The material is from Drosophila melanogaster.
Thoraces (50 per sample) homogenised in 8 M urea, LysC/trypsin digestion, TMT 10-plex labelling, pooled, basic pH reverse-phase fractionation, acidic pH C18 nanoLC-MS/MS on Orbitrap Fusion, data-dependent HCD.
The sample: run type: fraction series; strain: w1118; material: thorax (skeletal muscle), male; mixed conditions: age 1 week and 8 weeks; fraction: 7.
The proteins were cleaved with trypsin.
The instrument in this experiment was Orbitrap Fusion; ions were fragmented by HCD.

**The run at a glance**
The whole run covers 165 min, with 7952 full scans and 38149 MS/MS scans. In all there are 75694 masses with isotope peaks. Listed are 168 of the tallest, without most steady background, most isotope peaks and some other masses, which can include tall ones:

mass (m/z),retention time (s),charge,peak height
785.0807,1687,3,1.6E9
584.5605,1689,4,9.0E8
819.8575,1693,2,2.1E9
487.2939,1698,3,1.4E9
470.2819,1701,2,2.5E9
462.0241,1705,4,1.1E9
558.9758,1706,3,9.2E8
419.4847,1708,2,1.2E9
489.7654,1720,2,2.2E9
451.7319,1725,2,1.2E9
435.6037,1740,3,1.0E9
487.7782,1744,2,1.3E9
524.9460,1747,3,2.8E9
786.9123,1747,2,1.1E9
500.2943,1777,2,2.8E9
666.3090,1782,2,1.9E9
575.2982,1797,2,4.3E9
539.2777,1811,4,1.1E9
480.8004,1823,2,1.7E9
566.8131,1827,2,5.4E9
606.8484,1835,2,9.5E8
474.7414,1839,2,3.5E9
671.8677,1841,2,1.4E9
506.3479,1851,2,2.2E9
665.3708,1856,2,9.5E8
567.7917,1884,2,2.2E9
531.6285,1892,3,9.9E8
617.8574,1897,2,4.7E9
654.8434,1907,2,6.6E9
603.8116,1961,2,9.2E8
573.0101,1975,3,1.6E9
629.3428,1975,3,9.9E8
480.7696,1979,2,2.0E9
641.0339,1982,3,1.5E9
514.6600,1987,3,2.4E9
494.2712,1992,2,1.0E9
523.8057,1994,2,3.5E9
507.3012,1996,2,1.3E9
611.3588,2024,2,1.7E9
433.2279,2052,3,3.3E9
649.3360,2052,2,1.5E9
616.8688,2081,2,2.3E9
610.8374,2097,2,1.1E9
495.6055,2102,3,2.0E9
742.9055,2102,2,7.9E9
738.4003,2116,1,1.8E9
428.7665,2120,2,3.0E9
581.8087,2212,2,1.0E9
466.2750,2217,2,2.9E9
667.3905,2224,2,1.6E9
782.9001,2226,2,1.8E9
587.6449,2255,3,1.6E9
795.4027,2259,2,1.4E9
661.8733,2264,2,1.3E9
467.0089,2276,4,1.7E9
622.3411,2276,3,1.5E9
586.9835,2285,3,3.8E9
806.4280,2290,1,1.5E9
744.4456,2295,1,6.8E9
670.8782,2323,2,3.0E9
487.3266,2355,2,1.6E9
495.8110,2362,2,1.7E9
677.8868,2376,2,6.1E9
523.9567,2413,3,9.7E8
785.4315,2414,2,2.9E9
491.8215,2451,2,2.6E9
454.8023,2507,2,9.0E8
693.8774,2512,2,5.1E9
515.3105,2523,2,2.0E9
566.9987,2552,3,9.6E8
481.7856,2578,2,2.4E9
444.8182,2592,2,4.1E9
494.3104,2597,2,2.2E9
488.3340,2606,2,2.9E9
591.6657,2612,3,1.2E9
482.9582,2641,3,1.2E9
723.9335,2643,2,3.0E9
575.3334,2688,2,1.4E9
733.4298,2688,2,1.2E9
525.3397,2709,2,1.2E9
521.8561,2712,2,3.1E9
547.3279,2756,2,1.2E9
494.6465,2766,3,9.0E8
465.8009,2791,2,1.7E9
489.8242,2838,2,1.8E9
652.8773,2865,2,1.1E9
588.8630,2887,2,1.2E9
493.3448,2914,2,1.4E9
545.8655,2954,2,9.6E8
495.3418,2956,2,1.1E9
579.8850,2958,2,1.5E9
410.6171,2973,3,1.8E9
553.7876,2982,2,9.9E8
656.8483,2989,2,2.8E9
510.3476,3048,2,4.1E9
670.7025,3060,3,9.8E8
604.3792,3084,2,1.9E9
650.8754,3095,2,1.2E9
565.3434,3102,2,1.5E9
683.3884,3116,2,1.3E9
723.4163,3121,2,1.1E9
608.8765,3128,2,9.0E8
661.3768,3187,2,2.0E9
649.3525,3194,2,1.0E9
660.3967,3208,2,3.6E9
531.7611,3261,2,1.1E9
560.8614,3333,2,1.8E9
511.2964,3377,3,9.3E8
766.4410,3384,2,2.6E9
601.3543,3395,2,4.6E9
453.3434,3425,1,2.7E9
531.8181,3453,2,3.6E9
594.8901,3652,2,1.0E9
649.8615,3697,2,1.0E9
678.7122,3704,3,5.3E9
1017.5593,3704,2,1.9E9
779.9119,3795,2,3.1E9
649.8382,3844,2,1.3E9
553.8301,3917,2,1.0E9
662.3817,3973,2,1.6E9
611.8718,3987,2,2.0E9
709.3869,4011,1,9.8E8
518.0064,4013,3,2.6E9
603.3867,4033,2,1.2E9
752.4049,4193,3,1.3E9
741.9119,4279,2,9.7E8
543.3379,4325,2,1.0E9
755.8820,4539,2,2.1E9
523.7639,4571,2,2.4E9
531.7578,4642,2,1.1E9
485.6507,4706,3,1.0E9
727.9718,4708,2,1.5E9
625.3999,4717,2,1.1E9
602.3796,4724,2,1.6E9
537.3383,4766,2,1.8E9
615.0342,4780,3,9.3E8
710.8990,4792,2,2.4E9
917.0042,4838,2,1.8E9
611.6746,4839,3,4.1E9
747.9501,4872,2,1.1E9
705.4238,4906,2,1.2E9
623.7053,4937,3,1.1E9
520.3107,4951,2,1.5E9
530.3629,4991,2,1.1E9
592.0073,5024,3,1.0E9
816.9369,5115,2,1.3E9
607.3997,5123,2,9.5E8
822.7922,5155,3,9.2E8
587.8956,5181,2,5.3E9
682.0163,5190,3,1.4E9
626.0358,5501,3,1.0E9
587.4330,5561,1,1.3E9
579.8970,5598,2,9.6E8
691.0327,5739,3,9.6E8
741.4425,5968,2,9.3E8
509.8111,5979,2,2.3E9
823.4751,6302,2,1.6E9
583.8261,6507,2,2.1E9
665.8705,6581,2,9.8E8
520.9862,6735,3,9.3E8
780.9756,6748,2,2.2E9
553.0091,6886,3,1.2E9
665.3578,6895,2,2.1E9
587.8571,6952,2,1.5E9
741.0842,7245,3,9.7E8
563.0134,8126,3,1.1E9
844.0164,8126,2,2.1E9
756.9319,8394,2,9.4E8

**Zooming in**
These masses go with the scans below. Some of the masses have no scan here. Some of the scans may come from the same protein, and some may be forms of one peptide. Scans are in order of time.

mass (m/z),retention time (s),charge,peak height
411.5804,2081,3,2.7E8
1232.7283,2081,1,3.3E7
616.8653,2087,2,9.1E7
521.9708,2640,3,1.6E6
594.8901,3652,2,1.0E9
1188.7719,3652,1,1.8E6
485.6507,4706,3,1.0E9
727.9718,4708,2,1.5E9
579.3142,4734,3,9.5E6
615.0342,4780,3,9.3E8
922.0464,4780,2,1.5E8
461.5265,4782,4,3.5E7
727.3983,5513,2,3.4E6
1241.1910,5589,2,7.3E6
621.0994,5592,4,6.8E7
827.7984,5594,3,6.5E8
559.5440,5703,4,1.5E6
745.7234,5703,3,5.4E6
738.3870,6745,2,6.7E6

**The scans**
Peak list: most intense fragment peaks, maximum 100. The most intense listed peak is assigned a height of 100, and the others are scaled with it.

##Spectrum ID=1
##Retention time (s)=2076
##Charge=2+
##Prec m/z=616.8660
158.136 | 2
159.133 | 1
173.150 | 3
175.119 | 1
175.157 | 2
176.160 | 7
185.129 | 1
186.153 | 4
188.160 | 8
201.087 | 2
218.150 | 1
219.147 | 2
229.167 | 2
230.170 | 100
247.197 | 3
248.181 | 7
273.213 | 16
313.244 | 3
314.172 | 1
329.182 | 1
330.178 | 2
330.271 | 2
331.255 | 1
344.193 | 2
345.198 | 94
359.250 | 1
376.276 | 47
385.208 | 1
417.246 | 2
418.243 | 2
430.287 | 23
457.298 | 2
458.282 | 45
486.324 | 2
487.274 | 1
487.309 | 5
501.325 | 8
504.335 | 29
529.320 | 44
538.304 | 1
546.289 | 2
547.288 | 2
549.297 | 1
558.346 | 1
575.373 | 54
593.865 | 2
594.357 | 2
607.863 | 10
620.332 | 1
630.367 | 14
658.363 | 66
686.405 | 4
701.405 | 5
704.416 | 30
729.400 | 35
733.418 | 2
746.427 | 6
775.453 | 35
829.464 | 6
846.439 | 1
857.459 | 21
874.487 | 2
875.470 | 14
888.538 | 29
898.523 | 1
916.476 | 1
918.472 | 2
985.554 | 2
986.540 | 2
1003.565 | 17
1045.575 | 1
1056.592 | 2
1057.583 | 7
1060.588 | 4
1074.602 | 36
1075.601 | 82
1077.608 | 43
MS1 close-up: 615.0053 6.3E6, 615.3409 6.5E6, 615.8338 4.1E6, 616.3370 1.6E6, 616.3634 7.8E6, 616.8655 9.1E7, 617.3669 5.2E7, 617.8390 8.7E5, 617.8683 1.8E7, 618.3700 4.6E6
Peptide: (+229.16)-DLAEAQK(+229.16) 0.99
Protein: Delta-1-pyrroline-5-carboxylate synthase (P5CS, Q9VNW6)
Peak assignments: 185.13 = int LA, 201.09 = int AE, 230.17 = whole tag, 314.17 = int LAE, 345.20 = b1, 359.25 = y1-17, 376.28 = y1, 385.21 = int LAEA, 430.29 = a2, 458.28 = b2, 486.32 = y2-18, 487.31 = y2-17, 501.33 = a3, 504.34 = y2, 529.32 = b3, 558.35 = y3-17, 575.37 = y3, 607.86 = precursor-18^2, 630.37 = a4, 658.36 = b4, 686.41 = y4-18, 701.41 = a5, 704.42 = y4, 729.40 = b5, 775.45 = y5, 829.46 = a6, 857.46 = b6, 888.54 = y6

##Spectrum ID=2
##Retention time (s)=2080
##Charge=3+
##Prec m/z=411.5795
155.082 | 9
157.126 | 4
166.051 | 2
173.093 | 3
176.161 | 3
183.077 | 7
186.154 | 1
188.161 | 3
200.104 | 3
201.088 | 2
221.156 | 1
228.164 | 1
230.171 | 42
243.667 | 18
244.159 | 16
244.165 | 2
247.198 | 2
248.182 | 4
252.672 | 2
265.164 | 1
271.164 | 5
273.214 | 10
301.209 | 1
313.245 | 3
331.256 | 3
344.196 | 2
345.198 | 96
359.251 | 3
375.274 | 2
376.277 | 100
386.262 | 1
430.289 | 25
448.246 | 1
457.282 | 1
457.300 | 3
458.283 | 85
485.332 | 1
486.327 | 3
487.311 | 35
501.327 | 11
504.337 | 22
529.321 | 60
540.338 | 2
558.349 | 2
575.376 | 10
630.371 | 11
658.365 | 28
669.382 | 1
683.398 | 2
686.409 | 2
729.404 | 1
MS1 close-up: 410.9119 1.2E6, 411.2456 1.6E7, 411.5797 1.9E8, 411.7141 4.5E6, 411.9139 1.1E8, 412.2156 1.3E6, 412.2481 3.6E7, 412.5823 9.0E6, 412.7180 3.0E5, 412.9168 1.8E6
The same neutral mass as scan 1, in a different charge state and at about the same time. Shared peaks include that scan's b1, b2, b3, b4, b5, y1, y2 and y3.
Peptide: (+229.16)-DLAEAQK(+229.16) 0.99
Protein: Delta-1-pyrroline-5-carboxylate synthase (P5CS, Q9VNW6)
Peak assignments: 173.09 = int AE-28, 183.08 = int AE-18, 200.10 = int AQ, 201.09 = int AE, 230.17 = whole tag, 244.16 = y2-17^2, 252.67 = y2^2, 344.20 = y4-17^2, 345.20 = b1, 359.25 = y1-17, 376.28 = y1, 430.29 = a2, 458.28 = b2, 486.33 = y2-18, 487.31 = y2-17, 501.33 = a3, 504.34 = y2, 529.32 = b3, 558.35 = y3-17, 575.38 = y3, 630.37 = a4, 658.37 = b4, 686.41 = y4-18, 729.40 = b5

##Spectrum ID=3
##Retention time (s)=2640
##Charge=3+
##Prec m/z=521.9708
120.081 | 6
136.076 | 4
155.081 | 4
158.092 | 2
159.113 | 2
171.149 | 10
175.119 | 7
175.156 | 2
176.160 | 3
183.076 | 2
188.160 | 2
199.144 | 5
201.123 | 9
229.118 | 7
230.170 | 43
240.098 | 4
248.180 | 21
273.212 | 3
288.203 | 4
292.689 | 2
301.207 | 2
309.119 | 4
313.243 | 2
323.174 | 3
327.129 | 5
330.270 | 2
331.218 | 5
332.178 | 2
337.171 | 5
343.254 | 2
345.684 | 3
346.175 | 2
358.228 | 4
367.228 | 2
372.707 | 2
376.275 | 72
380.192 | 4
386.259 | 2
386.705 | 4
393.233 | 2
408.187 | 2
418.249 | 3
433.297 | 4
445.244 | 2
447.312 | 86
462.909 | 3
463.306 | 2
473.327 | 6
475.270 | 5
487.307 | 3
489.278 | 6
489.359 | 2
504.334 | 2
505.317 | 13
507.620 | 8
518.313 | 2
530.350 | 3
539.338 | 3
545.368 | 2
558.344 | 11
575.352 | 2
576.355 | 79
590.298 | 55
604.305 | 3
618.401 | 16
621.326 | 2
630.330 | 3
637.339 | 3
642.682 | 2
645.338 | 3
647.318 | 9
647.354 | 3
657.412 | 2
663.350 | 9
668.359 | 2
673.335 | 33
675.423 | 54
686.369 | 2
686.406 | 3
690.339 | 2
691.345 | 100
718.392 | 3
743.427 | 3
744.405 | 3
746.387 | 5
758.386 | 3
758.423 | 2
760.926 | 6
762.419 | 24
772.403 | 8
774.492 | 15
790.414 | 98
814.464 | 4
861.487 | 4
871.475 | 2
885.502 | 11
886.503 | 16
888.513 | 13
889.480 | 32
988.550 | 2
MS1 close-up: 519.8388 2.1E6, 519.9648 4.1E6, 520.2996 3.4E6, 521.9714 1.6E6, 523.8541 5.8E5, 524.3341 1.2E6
Peptide: (+229.16)-TSGDTVVVEAK(+229.16) 0.99
Protein: CG7409 (Dmel\CG7409, Q9VSA9)
Peak assignments: 171.15 = int VV-28, 199.14 = int VV, 201.12 = int TV, 229.12 = int VE, 230.17 = whole tag, 331.22 = b1, 376.28 = y1, 418.25 = b2, 447.31 = y2, 475.27 = b3, 558.34 = y3-18, 576.36 = y3, 590.30 = b4, 657.41 = y4-18, 663.35 = a5, 673.34 = b5-18, 675.42 = y4, 691.35 = b5, 762.42 = a6, 772.40 = b6-18, 774.49 = y5, 790.41 = b6, 861.49 = a7, 871.48 = b7-18, 889.48 = b7, 988.55 = b8

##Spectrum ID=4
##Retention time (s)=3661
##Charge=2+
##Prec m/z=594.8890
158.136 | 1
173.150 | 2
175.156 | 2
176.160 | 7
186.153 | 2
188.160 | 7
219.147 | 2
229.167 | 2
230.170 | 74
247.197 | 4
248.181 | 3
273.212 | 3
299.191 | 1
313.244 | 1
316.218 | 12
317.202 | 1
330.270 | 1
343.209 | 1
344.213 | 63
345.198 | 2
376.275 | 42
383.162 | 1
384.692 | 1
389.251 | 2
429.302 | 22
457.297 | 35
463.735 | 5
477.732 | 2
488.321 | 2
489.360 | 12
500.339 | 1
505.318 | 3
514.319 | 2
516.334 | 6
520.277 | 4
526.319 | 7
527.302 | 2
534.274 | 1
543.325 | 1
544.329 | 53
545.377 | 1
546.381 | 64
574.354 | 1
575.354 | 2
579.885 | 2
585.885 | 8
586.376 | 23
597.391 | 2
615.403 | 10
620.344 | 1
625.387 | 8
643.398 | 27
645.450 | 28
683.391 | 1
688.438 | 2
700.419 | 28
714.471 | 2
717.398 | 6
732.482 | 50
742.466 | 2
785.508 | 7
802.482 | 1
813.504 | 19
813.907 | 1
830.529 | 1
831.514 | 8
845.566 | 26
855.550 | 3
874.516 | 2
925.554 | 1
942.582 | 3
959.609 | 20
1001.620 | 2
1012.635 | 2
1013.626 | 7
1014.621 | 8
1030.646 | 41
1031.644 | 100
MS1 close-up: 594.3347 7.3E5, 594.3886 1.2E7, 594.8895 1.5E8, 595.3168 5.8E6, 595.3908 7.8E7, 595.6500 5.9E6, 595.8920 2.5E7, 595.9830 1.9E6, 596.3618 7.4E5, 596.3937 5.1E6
Peptide: (+229.16)-NLSVGLK(+229.16) 0.99
Protein: Delta-1-pyrroline-5-carboxylate synthase (P5CS, Q9VNW6)
Peak assignments: 230.17 = whole tag, 316.22 = a1, 344.21 = b1, 376.28 = y1, 429.30 = a2, 457.30 = b2, 489.36 = y2, 516.33 = a3, 526.32 = b3-18, 527.30 = b3-17, 544.33 = b3, 546.38 = y3, 585.89 = precursor-18^2, 586.38 = precursor-17^2, 615.40 = a4, 625.39 = b4-18, 643.40 = b4, 645.45 = y4, 683.39 = b5-17, 700.42 = b5, 714.47 = y5-18, 732.48 = y5, 785.51 = a6, 813.50 = b6, 845.57 = y6

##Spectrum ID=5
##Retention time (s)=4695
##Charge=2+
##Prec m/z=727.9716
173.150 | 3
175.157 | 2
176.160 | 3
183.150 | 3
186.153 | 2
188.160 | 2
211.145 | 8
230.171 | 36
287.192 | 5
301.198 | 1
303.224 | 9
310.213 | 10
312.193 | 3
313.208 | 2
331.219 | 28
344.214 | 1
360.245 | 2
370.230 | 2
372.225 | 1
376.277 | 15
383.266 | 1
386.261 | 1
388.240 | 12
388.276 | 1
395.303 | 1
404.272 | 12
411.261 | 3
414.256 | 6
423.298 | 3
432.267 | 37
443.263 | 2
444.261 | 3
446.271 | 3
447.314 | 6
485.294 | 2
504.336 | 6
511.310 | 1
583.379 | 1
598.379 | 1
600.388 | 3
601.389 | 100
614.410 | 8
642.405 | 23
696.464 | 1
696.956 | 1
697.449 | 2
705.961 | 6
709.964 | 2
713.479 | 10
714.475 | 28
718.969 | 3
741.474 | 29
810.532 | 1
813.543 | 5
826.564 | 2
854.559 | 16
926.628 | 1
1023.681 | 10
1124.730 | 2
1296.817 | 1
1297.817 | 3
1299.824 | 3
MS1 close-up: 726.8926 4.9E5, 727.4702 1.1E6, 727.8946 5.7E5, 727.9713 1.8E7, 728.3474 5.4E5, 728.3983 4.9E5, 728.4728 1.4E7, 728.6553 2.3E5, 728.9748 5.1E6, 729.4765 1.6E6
Peptide: (+229.16)-TTPLVLPGAK(+229.16) 0.99
Protein: Z band alternatively spliced PDZ-motif protein 66, isoform E (Zasp66, Q8IQB4)
Peak assignments: 183.15 = int PL-28, 211.15 = int PL, 230.17 = whole tag, 303.22 = a1, 310.21 = int PLV, 312.19 = int TPL, 331.22 = b1, 376.28 = y1, 404.27 = a2, 411.26 = int TPLV, 414.26 = b2-18, 423.30 = int PLVL, 432.27 = b2, 447.31 = y2, 504.34 = y3, 511.31 = b3-18, 583.38 = y4-18, 601.39 = y4, 614.41 = a4, 642.41 = b4, 697.45 = y5-17, 713.48 = a5, 714.48 = y5, 718.97 = precursor-18^2, 741.47 = b5, 813.54 = y6, 826.56 = a6, 854.56 = b6, 926.63 = y7, 1023.68 = y8, 1124.73 = y9

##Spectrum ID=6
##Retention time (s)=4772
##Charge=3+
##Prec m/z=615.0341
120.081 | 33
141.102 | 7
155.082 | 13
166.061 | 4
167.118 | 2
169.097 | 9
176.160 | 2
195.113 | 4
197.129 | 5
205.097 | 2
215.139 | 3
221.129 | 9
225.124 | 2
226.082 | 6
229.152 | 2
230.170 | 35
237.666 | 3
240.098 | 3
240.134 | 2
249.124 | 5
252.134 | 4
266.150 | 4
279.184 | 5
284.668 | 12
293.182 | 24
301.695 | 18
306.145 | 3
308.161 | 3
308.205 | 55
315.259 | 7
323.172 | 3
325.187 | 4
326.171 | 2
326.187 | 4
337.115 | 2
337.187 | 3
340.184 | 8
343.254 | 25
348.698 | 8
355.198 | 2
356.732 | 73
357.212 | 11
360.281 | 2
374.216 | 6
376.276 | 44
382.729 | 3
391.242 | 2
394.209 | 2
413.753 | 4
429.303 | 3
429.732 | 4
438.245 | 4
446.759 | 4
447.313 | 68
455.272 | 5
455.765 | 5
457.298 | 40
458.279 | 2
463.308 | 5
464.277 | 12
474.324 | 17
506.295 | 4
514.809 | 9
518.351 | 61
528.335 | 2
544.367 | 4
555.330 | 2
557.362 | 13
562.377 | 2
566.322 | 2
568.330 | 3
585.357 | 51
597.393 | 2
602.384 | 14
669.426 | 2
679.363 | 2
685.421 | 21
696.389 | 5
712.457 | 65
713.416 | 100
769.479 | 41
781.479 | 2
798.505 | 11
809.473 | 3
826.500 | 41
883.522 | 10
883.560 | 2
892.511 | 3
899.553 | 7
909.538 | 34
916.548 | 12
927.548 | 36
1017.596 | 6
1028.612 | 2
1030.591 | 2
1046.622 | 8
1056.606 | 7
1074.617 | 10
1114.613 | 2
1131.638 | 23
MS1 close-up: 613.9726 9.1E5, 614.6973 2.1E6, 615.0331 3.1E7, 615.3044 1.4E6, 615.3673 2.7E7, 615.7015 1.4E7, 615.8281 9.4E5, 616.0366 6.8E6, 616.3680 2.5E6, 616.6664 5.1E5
Peptide: (+229.16)-LNQQLTFGPPAAK(+229.16) 0.99
Protein: Delta-1-pyrroline-5-carboxylate synthase (P5CS, Q9VNW6)
Peak assignments: 120.08 = Imm-F, 141.10 = int PA-28, 155.08 = int GP, 167.12 = int PP-28, 169.10 = int PA, 195.11 = int PP, 197.13 = int LT-18, 205.10 = int FG, 215.14 = int LT, 221.13 = int TF-28, 230.17 = whole tag, 240.13 = int PAA, 249.12 = int TF, 252.13 = int GPP, 266.15 = int PPA, 306.15 = int TFG, 308.21 = y4^2, 315.26 = a1, 323.17 = int GPPA, 337.19 = int PPAA, 343.25 = b1, 356.73 = y5^2, 376.28 = y1, 429.30 = a2, 447.31 = y2, 457.30 = b2, 518.35 = y3, 557.36 = a3, 568.33 = b3-17, 585.36 = b3, 597.39 = y4-18, 685.42 = a4, 696.39 = b4-17, 712.46 = y5, 713.42 = b4, 769.48 = y6, 798.51 = a5, 809.47 = b5-17, 826.50 = b5, 899.55 = a6, 909.54 = b6-18, 916.55 = y7, 927.55 = b6, 1017.60 = y8, 1046.62 = a7, 1056.61 = b7-18, 1074.62 = b7, 1114.61 = b8-17, 1131.64 = b8

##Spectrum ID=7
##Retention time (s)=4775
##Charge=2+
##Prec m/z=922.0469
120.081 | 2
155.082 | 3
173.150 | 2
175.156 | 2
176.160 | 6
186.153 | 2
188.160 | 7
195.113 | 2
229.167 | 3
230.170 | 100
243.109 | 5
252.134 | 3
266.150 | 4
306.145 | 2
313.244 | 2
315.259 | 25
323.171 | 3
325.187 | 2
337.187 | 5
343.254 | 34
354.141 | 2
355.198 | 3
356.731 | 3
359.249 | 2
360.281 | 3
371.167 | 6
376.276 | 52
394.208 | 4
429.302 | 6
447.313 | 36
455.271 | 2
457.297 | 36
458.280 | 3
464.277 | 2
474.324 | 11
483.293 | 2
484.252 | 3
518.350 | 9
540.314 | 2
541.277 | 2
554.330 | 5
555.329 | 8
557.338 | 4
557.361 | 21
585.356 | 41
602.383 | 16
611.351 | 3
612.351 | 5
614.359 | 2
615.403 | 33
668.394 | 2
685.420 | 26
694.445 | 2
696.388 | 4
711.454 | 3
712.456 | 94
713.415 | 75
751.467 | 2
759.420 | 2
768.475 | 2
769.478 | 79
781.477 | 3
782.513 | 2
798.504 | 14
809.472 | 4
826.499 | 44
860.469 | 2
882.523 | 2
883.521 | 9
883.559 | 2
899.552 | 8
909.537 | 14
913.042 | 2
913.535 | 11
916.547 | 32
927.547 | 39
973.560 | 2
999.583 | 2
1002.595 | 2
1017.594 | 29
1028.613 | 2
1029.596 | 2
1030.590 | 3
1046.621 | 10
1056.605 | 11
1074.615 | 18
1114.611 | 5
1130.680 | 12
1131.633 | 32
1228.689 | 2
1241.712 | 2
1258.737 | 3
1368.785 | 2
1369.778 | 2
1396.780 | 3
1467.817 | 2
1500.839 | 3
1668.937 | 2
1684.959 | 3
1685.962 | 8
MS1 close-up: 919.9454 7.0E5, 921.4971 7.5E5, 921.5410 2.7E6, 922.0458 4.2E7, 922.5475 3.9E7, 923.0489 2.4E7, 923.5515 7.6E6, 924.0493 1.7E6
The same neutral mass as scan 6, at another charge and at about the same time. Recurring here: scan 6's b8, y1, y2, y3, y5, y6, y7 and y8.
Peptide: (+229.16)-LNQQLTFGPPAAK(+229.16) 0.99
Protein: Delta-1-pyrroline-5-carboxylate synthase (P5CS, Q9VNW6)
Peak assignments: 120.08 = Imm-F, 155.08 = int GP, 195.11 = int PP, 230.17 = whole tag, 243.11 = int NQ, 252.13 = int GPP, 266.15 = int PPA, 306.15 = int TFG, 315.26 = a1, 323.17 = int GPPA, 337.19 = int PPAA, 343.25 = b1, 359.25 = y1-17, 371.17 = int NQQ, 376.28 = y1, 429.30 = a2, 447.31 = y2, 457.30 = b2, 484.25 = int NQQL, 518.35 = y3, 557.36 = a3, 585.36 = b3, 615.40 = y4, 685.42 = a4, 696.39 = b4-17, 712.46 = y5, 713.42 = b4, 769.48 = y6, 798.50 = a5, 809.47 = b5-17, 826.50 = b5, 899.55 = a6, 909.54 = b6-18, 913.04 = precursor-18^2, 913.54 = precursor-17^2, 916.55 = y7, 927.55 = b6, 999.58 = y8-18, 1017.59 = y8, 1046.62 = a7, 1056.61 = b7-18, 1074.62 = b7, 1114.61 = b8-17, 1130.68 = y9, 1131.63 = b8, 1228.69 = b9, 1241.71 = y10-17, 1258.74 = y10, 1368.79 = y11-18, 1369.78 = y11-17, 1396.78 = b11, 1467.82 = b12, 1500.84 = y12

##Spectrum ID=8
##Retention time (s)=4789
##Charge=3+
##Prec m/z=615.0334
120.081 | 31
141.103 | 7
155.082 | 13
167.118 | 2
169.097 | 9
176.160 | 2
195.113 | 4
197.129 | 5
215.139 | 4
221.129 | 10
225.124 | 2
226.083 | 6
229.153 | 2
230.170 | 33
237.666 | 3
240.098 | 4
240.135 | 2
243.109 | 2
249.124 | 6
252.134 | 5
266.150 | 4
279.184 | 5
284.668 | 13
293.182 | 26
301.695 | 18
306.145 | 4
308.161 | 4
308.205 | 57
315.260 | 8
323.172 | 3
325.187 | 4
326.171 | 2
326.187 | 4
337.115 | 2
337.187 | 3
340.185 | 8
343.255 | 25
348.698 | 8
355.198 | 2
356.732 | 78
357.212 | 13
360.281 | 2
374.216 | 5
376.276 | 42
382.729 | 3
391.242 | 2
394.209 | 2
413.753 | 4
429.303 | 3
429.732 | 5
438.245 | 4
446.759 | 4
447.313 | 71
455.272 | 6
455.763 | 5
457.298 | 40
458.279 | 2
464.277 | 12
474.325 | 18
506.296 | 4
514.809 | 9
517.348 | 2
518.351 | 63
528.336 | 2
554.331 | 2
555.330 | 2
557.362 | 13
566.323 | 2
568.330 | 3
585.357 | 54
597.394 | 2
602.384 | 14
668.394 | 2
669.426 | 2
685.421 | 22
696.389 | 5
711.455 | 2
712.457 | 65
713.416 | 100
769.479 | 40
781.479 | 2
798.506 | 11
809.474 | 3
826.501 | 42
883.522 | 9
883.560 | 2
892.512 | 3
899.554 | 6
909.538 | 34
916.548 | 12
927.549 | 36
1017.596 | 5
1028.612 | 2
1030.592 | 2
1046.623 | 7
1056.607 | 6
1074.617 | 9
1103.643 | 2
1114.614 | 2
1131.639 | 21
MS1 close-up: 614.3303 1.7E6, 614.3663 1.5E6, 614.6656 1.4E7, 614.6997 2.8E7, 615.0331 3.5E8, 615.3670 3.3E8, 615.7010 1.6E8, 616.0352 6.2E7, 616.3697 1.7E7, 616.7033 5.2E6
The same neutral mass as scan 7, at another charge and at about the same time. The peaks in common include that scan's b8, y1, y2, y3, y5, y6, y7 and y8.
Peptide: (+229.16)-LNQQLTFGPPAAK(+229.16) 0.99
Protein: Delta-1-pyrroline-5-carboxylate synthase (P5CS, Q9VNW6)
Peak assignments: 120.08 = Imm-F, 141.10 = int PA-28, 155.08 = int GP, 167.12 = int PP-28, 169.10 = int PA, 195.11 = int PP, 197.13 = int LT-18, 215.14 = int LT, 221.13 = int TF-28, 230.17 = whole tag, 240.14 = int PAA, 243.11 = int NQ, 249.12 = int TF, 252.13 = int GPP, 266.15 = int PPA, 306.15 = int TFG, 308.21 = y4^2, 315.26 = a1, 323.17 = int GPPA, 337.19 = int PPAA, 343.26 = b1, 356.73 = y5^2, 376.28 = y1, 429.30 = a2, 447.31 = y2, 457.30 = b2, 518.35 = y3, 557.36 = a3, 568.33 = b3-17, 585.36 = b3, 597.39 = y4-18, 685.42 = a4, 696.39 = b4-17, 712.46 = y5, 713.42 = b4, 769.48 = y6, 798.51 = a5, 809.47 = b5-17, 826.50 = b5, 899.55 = a6, 909.54 = b6-18, 916.55 = y7, 927.55 = b6, 1017.60 = y8, 1046.62 = a7, 1056.61 = b7-18, 1074.62 = b7, 1103.64 = a8, 1114.61 = b8-17, 1131.64 = b8

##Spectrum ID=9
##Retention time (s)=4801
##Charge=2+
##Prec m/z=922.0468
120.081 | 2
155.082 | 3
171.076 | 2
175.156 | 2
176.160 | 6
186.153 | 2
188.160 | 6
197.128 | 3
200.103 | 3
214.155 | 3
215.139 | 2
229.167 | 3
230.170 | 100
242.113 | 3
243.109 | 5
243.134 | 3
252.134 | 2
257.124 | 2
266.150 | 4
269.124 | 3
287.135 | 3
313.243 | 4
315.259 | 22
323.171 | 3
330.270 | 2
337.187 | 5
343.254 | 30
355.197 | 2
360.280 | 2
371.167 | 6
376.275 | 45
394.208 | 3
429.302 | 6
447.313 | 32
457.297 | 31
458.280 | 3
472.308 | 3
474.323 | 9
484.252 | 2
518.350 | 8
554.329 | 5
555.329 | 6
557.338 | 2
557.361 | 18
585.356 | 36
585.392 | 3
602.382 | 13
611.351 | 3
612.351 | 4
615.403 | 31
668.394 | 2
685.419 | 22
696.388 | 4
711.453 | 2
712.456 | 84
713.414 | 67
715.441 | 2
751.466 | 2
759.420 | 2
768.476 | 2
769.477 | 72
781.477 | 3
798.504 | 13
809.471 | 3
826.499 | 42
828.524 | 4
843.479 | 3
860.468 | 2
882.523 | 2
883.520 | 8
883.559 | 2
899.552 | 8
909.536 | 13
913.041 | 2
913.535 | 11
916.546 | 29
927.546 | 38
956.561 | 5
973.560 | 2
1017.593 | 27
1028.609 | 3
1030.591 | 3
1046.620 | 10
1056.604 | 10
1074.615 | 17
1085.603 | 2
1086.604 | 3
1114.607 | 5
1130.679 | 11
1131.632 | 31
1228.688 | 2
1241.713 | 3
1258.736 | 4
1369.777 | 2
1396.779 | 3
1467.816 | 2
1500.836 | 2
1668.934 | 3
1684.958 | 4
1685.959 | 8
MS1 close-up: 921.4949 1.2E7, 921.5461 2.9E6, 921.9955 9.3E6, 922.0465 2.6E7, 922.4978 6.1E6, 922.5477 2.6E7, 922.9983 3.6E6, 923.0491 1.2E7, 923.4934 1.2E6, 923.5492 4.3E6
Same precursor as scan 7 and at about the same time. Recurring here: that scan's y4, y5, y6, y7, y8, y9, y10 and y12.
Peptide: (+229.16)-LNQQLTFGPPAAK(+229.16) 0.99
Protein: Delta-1-pyrroline-5-carboxylate synthase (P5CS, Q9VNW6)
Peak assignments: 120.08 = Imm-F, 155.08 = int GP, 197.13 = int LT-18, 215.14 = int LT, 230.17 = whole tag, 243.11 = int NQ, 252.13 = int GPP, 257.12 = int QQ, 266.15 = int PPA, 315.26 = a1, 323.17 = int GPPA, 337.19 = int PPAA, 343.25 = b1, 371.17 = int NQQ, 376.28 = y1, 429.30 = a2, 447.31 = y2, 457.30 = b2, 484.25 = int NQQL, 518.35 = y3, 557.36 = a3, 585.36 = b3, 615.40 = y4, 685.42 = a4, 696.39 = b4-17, 712.46 = y5, 713.41 = b4, 769.48 = y6, 798.50 = a5, 809.47 = b5-17, 826.50 = b5, 899.55 = a6, 909.54 = b6-18, 913.04 = precursor-18^2, 913.54 = precursor-17^2, 916.55 = y7, 927.55 = b6, 1017.59 = y8, 1046.62 = a7, 1056.60 = b7-18, 1074.62 = b7, 1114.61 = b8-17, 1130.68 = y9, 1131.63 = b8, 1228.69 = b9, 1241.71 = y10-17, 1258.74 = y10, 1369.78 = y11-17, 1396.78 = b11, 1467.82 = b12, 1500.84 = y12

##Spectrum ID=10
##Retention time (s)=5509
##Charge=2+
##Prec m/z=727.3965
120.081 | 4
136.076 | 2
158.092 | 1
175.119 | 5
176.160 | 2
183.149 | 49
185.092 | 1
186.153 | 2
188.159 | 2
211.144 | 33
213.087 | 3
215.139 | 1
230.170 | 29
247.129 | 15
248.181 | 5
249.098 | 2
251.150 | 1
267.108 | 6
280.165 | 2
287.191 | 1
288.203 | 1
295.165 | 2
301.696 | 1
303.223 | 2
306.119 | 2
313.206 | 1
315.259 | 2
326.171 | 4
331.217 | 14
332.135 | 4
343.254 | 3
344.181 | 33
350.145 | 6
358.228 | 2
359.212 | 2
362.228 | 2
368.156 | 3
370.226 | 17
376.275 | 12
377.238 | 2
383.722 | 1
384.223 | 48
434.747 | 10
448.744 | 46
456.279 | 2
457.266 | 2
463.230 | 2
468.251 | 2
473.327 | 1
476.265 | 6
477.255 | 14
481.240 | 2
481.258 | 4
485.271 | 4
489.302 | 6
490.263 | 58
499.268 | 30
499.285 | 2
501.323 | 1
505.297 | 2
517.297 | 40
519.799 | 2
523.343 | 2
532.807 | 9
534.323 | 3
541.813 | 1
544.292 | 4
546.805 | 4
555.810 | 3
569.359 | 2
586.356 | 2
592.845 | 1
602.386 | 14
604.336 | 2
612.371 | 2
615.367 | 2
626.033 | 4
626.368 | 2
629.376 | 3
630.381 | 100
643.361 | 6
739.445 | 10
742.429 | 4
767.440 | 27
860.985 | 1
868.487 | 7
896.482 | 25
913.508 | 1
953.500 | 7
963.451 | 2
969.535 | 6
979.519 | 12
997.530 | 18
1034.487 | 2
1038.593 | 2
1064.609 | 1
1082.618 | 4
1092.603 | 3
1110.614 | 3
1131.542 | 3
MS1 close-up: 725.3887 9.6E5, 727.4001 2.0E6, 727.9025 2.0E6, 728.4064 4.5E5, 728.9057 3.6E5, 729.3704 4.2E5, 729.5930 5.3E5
Peptide: (+229.16)-TWLHETLPLD 0.95
Protein: Delta-1-pyrroline-5-carboxylate synthase (P5CS, Q9VNW6)
Peak assignments: 183.15 = int LP-28, 211.14 = int LP, 215.14 = int TL, 230.17 = whole tag, 247.13 = y2, 249.10 = int HE-18, 251.15 = int LH, 267.11 = int HE, 303.22 = a1, 326.17 = y3-18, 331.22 = b1, 344.18 = y3, 350.15 = int HET-18, 368.16 = int HET, 448.74 = b5^2, 457.27 = y4, 481.24 = int LHET, 489.30 = a2, 490.26 = b6-18^2, 499.27 = b6^2, 499.29 = b2-18, 517.30 = b2, 546.81 = b7-18^2, 555.81 = b7^2, 602.39 = a3, 604.34 = b8^2, 612.37 = b3-18, 630.38 = b3, 739.45 = a4, 767.44 = b4, 868.49 = a5, 896.48 = b5, 969.54 = a6, 979.52 = b6-18, 997.53 = b6, 1082.62 = a7, 1092.60 = b7-18, 1110.61 = b7

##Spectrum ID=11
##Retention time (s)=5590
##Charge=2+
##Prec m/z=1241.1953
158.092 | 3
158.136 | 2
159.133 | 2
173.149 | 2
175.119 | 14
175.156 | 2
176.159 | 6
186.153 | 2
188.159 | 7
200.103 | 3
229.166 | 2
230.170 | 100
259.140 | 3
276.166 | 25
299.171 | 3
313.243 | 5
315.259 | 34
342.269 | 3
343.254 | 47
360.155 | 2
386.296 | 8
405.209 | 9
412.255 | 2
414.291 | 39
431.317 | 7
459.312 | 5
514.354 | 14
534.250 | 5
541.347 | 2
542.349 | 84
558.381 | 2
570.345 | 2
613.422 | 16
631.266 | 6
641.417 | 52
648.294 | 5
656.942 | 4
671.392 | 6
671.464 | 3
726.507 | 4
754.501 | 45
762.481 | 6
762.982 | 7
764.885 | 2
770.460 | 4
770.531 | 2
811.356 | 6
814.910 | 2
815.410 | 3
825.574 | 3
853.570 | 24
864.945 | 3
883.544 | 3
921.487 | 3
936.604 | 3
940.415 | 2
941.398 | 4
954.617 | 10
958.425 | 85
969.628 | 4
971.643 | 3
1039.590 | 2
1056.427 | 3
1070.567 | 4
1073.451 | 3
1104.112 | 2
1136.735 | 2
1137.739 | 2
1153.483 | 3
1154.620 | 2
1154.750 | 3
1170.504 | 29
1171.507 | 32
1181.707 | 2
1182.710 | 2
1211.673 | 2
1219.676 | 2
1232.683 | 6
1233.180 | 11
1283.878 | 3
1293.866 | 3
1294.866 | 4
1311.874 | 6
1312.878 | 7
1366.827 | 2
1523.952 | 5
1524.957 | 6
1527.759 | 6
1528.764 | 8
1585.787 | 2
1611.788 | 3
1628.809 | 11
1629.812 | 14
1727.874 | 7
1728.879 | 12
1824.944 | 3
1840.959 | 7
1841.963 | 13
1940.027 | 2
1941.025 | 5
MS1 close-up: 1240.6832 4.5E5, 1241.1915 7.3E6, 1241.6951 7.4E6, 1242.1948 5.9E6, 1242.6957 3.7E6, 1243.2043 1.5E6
Peptide: (+229.16)-IAQVLVTK(+229.16)PDFYNEETR 0.99
Protein: Delta-1-pyrroline-5-carboxylate synthase (P5CS, Q9VNW6)
Peak assignments: 158.09 = y1-17, 175.12 = y1, 200.10 = int AQ, 230.17 = whole tag, 259.14 = y2-17, 276.17 = y2, 299.17 = int AQV, 315.26 = a1, 343.25 = b1, 360.16 = int PDF, 386.30 = a2, 405.21 = y3, 412.26 = int AQVL, 414.29 = b2, 431.32 = int TK(+229.16)-28, 459.31 = int TK(+229.16), 514.35 = a3, 534.25 = y4, 542.35 = b3, 558.38 = int VTK(+229.16), 570.35 = int K(+229.16)PD, 613.42 = a4, 631.27 = y5-17, 641.42 = b4, 648.29 = y5, 671.39 = int TK(+229.16)PD, 671.46 = int LVTK(+229.16), 726.51 = a5, 754.50 = b5, 762.48 = b10^2, 762.98 = b10^2 iso1, 811.36 = y6, 814.91 = y11^2, 815.41 = y11^2 iso1, 825.57 = a6, 853.57 = b6, 936.60 = b7-18, 940.42 = y7-18, 941.40 = y7-17, 954.62 = b7, 958.43 = y7, 1056.43 = y8-17, 1073.45 = y8, 1153.48 = y9-17, 1170.50 = y9, 1171.51 = y9 iso1, 1232.68 = precursor-17^2, 1233.18 = precursor-17^2 iso1, 1283.88 = a8, 1293.87 = b8-18, 1294.87 = b8-18 iso1, 1311.87 = b8, 1312.88 = b8 iso1, 1523.95 = b10, 1524.96 = b10 iso1, 1527.76 = y10, 1528.76 = y10 iso1, 1611.79 = y11-17, 1628.81 = y11, 1629.81 = y11 iso1, 1727.87 = y12, 1728.88 = y12 iso1, 1840.96 = y13, 1841.96 = y13 iso1, 1940.03 = y14, 1941.03 = y14 iso1

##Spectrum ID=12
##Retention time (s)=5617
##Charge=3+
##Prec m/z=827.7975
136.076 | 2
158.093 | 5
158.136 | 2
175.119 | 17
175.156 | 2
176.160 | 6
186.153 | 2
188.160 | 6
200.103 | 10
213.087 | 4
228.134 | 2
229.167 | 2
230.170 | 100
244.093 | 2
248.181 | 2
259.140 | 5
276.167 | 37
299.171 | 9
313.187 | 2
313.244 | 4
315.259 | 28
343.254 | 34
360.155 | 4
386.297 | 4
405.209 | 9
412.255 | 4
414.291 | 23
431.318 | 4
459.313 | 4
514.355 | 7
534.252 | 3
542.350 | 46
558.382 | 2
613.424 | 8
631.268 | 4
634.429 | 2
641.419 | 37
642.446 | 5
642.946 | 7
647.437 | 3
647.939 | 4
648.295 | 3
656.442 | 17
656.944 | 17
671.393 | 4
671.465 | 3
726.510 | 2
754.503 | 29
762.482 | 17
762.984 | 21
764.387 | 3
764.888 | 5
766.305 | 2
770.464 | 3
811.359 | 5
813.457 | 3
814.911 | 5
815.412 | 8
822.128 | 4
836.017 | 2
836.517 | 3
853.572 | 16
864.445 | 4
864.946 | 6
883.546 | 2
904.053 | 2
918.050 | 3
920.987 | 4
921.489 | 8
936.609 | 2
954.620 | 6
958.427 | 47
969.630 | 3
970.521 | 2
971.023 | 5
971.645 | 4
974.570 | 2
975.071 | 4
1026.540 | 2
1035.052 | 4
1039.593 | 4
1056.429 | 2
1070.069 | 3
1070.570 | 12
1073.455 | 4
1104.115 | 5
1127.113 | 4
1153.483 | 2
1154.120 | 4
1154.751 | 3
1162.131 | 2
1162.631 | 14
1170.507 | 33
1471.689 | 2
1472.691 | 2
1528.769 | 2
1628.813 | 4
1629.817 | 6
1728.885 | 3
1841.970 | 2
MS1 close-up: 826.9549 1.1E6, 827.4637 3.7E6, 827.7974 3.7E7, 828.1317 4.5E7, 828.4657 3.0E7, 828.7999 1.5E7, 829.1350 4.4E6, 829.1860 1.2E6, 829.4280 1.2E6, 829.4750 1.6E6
The same neutral mass as scan 11, in a different charge state and at about the same time. Shared peaks include scan 11's y4, y5, y6, y7, y8, y9, y11 and y11^2.
Peptide: (+229.16)-IAQVLVTK(+229.16)PDFYNEETR 0.99
Protein: Delta-1-pyrroline-5-carboxylate synthase (P5CS, Q9VNW6)
Peak assignments: 136.08 = Imm-Y, 158.09 = y1-17, 175.12 = y1, 200.10 = int AQ, 213.09 = int PD, 228.13 = int QV, 230.17 = whole tag, 244.09 = int NE, 259.14 = y2-17, 276.17 = y2, 299.17 = int AQV, 315.26 = a1, 343.25 = b1, 360.16 = int PDF, 386.30 = a2, 405.21 = y3, 412.26 = int AQVL, 414.29 = b2, 431.32 = int TK(+229.16)-28, 459.31 = int TK(+229.16), 514.36 = a3, 534.25 = y4, 542.35 = b3, 558.38 = int VTK(+229.16), 613.42 = a4, 631.27 = y5-17, 641.42 = b4, 647.44 = b8-18^2, 647.94 = b8-18^2 iso1, 648.30 = y5, 656.44 = b8^2, 656.94 = b8^2 iso1, 671.39 = int TK(+229.16)PD, 671.47 = int LVTK(+229.16), 726.51 = a5, 754.50 = b5, 762.48 = b10^2, 762.98 = b10^2 iso1, 764.39 = y10^2, 764.89 = y10^2 iso1, 766.31 = int PDFYNE, 811.36 = y6, 814.91 = y11^2, 815.41 = y11^2 iso1, 822.13 = precursor-17^3, 836.02 = b11^2, 836.52 = b11^2 iso1, 853.57 = b6, 864.45 = y12^2, 864.95 = y12^2 iso1, 920.99 = y13^2, 921.49 = y13^2 iso1, 936.61 = b7-18, 954.62 = b7, 958.43 = y7, 970.52 = y14^2, 971.02 = y14^2 iso1, 974.57 = b13^2, 975.07 = b13^2 iso1, 1056.43 = y8-17, 1070.07 = y16^2, 1073.46 = y8, 1153.48 = y9-17, 1170.51 = y9, 1628.81 = y11, 1629.82 = y11 iso1

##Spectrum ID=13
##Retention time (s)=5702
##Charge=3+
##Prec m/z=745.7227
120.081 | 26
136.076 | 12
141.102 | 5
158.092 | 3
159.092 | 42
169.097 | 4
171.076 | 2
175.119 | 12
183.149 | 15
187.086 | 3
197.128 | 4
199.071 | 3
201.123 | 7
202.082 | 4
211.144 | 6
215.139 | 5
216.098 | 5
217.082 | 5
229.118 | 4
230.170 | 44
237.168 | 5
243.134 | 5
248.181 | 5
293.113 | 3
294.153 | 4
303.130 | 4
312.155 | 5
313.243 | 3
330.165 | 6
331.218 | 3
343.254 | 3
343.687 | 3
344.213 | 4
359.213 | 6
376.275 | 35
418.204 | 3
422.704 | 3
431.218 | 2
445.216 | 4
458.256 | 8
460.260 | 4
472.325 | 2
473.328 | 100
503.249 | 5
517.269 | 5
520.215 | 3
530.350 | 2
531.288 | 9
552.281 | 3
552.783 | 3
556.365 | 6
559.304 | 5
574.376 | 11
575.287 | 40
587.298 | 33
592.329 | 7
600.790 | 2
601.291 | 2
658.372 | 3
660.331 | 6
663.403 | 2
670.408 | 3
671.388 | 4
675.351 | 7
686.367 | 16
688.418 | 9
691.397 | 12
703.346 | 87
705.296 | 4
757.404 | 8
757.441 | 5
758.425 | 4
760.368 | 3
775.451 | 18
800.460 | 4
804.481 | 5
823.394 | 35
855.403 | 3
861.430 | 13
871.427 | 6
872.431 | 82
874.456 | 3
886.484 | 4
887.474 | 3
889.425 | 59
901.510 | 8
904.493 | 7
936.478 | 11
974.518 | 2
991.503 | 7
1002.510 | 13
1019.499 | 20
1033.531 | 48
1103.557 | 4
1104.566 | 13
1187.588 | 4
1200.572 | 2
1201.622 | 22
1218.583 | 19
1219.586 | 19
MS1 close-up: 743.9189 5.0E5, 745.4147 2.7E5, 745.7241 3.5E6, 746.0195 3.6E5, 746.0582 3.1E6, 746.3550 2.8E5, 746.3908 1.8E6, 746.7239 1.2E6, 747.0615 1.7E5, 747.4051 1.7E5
Peptide: (+229.16)-ETDQWLTDLESNTPK(+229.16) 0.99
Protein: Dystrophin, isoforms A/C/F/G/H (Dys, Q9VDW6)
Peak assignments: 159.09 = Imm-W, 197.13 = int LT-18, 199.07 = int TD-18, 201.12 = int DL-28, 202.08 = int SN, 215.14 = int LT, 216.10 = int NT, 217.08 = int TD, 229.12 = int DL, 230.17 = whole tag, 237.17 = y2^2, 243.13 = int LE, 303.13 = int SNT, 312.16 = int LTD-18, 330.17 = int LTD, 331.22 = a1, 359.21 = b1, 376.28 = y1, 460.26 = b2, 473.33 = y2, 556.37 = y3-18, 574.38 = y3, 575.29 = b3, 670.41 = y4-18, 671.39 = y4-17, 675.35 = a4, 688.42 = y4, 703.35 = b4, 757.44 = y5-18, 758.43 = y5-17, 775.45 = y5, 861.43 = a5, 886.48 = y6-18, 887.47 = y6-17, 889.43 = b5, 904.49 = y6, 974.52 = a6, 1002.51 = b6, 1103.56 = b7, 1200.57 = b8-18, 1218.58 = b8, 1219.59 = b8 iso1

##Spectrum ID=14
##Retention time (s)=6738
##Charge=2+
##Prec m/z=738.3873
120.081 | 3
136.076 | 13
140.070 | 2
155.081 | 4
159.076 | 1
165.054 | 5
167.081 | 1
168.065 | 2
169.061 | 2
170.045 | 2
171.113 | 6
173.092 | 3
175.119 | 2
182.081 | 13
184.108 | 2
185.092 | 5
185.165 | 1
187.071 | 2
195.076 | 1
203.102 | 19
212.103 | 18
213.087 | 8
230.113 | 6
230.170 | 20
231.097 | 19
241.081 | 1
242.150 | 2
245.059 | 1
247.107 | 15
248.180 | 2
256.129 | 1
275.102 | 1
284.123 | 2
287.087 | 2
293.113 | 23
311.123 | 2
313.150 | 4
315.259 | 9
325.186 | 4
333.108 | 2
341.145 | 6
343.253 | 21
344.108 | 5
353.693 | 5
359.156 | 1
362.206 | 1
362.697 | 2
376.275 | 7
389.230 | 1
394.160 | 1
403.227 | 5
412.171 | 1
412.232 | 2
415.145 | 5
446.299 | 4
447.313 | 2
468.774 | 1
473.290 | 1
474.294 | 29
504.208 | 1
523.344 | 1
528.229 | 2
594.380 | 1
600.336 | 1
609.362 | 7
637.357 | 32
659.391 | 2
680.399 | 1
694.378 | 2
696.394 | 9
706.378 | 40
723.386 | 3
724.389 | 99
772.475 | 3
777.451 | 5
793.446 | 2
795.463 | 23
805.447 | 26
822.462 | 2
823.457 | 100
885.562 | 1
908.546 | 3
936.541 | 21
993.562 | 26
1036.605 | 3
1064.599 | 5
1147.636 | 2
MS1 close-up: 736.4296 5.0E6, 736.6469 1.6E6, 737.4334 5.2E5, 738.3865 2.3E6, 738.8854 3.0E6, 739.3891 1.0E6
Peptide: (+229.16)-LMYSVIGATEY 0.99
Protein: Z band alternatively spliced PDZ-motif protein 66, isoform E (Zasp66, Q8IQB4)
Peak assignments: 136.08 = Imm-Y, 155.08 = int AT-18, 171.11 = int IG, 173.09 = int AT, 182.08 = y1, 203.10 = int TE-28, 212.10 = int GAT-18, 213.09 = int TE-18, 230.11 = int GAT, 230.17 = whole tag, 231.10 = int TE, 242.15 = int IGA, 293.11 = y2-18, 311.12 = y2, 315.26 = a1, 343.25 = b1, 359.16 = int GATE, 394.16 = y3-18, 412.17 = y3, 446.30 = a2, 474.29 = b2, 609.36 = a3, 637.36 = b3, 696.39 = a4, 706.38 = b4-18, 724.39 = b4, 795.46 = a5, 805.45 = b5-18, 823.46 = b5, 908.55 = a6, 936.54 = b6, 993.56 = b7, 1036.61 = a8, 1064.60 = b8, 1147.64 = b9-18

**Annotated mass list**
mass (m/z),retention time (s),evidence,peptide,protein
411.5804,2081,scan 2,(+229.16)-DLAEAQK(+229.16),P5CS
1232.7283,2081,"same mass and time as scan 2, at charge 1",(+229.16)-DLAEAQK(+229.16),P5CS
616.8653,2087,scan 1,(+229.16)-DLAEAQK(+229.16),P5CS
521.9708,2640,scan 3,(+229.16)-TSGDTVVVEAK(+229.16),CG7409 (Q9VSA9)
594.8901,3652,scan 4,(+229.16)-NLSVGLK(+229.16),P5CS
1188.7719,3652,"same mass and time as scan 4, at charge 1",(+229.16)-NLSVGLK(+229.16),P5CS
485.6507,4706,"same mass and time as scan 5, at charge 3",(+229.16)-TTPLVLPGAK(+229.16),Zasp66
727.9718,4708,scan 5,(+229.16)-TTPLVLPGAK(+229.16),Zasp66
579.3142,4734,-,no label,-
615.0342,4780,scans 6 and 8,(+229.16)-LNQQLTFGPPAAK(+229.16),P5CS
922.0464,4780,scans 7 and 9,(+229.16)-LNQQLTFGPPAAK(+229.16),P5CS
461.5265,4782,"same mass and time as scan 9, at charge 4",(+229.16)-LNQQLTFGPPAAK(+229.16),P5CS
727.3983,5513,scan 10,(+229.16)-TWLHETLPLD,P5CS
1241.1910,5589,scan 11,(+229.16)-IAQVLVTK(+229.16)PDFYNEETR,P5CS
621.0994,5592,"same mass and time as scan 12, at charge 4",(+229.16)-IAQVLVTK(+229.16)PDFYNEETR,P5CS
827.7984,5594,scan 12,(+229.16)-IAQVLVTK(+229.16)PDFYNEETR,P5CS
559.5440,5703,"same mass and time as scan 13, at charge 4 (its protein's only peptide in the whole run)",(+229.16)-ETDQWLTDLESNTPK(+229.16),Dys (rests on one peptide)
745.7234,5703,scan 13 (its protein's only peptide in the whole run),(+229.16)-ETDQWLTDLESNTPK(+229.16),Dys (rests on one peptide)
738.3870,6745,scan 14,(+229.16)-LMYSVIGATEY,Zasp66

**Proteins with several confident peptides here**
- Scans 1, 2, 4, 6, 7, 8, 9, 10, 11 and 12: 5 peptides of Delta-1-pyrroline-5-carboxylate synthase (P5CS, Q9VNW6). These scans cover residues 168-184, 395-401, 421-427, 636-648 and 767-776 of its 776 residues.
- Scans 5 and 14: 2 peptides of Z band alternatively spliced PDZ-motif protein 66, isoform E (Zasp66, Q8IQB4). These scans cover residues 222-231 and 420-430 of its 430 residues.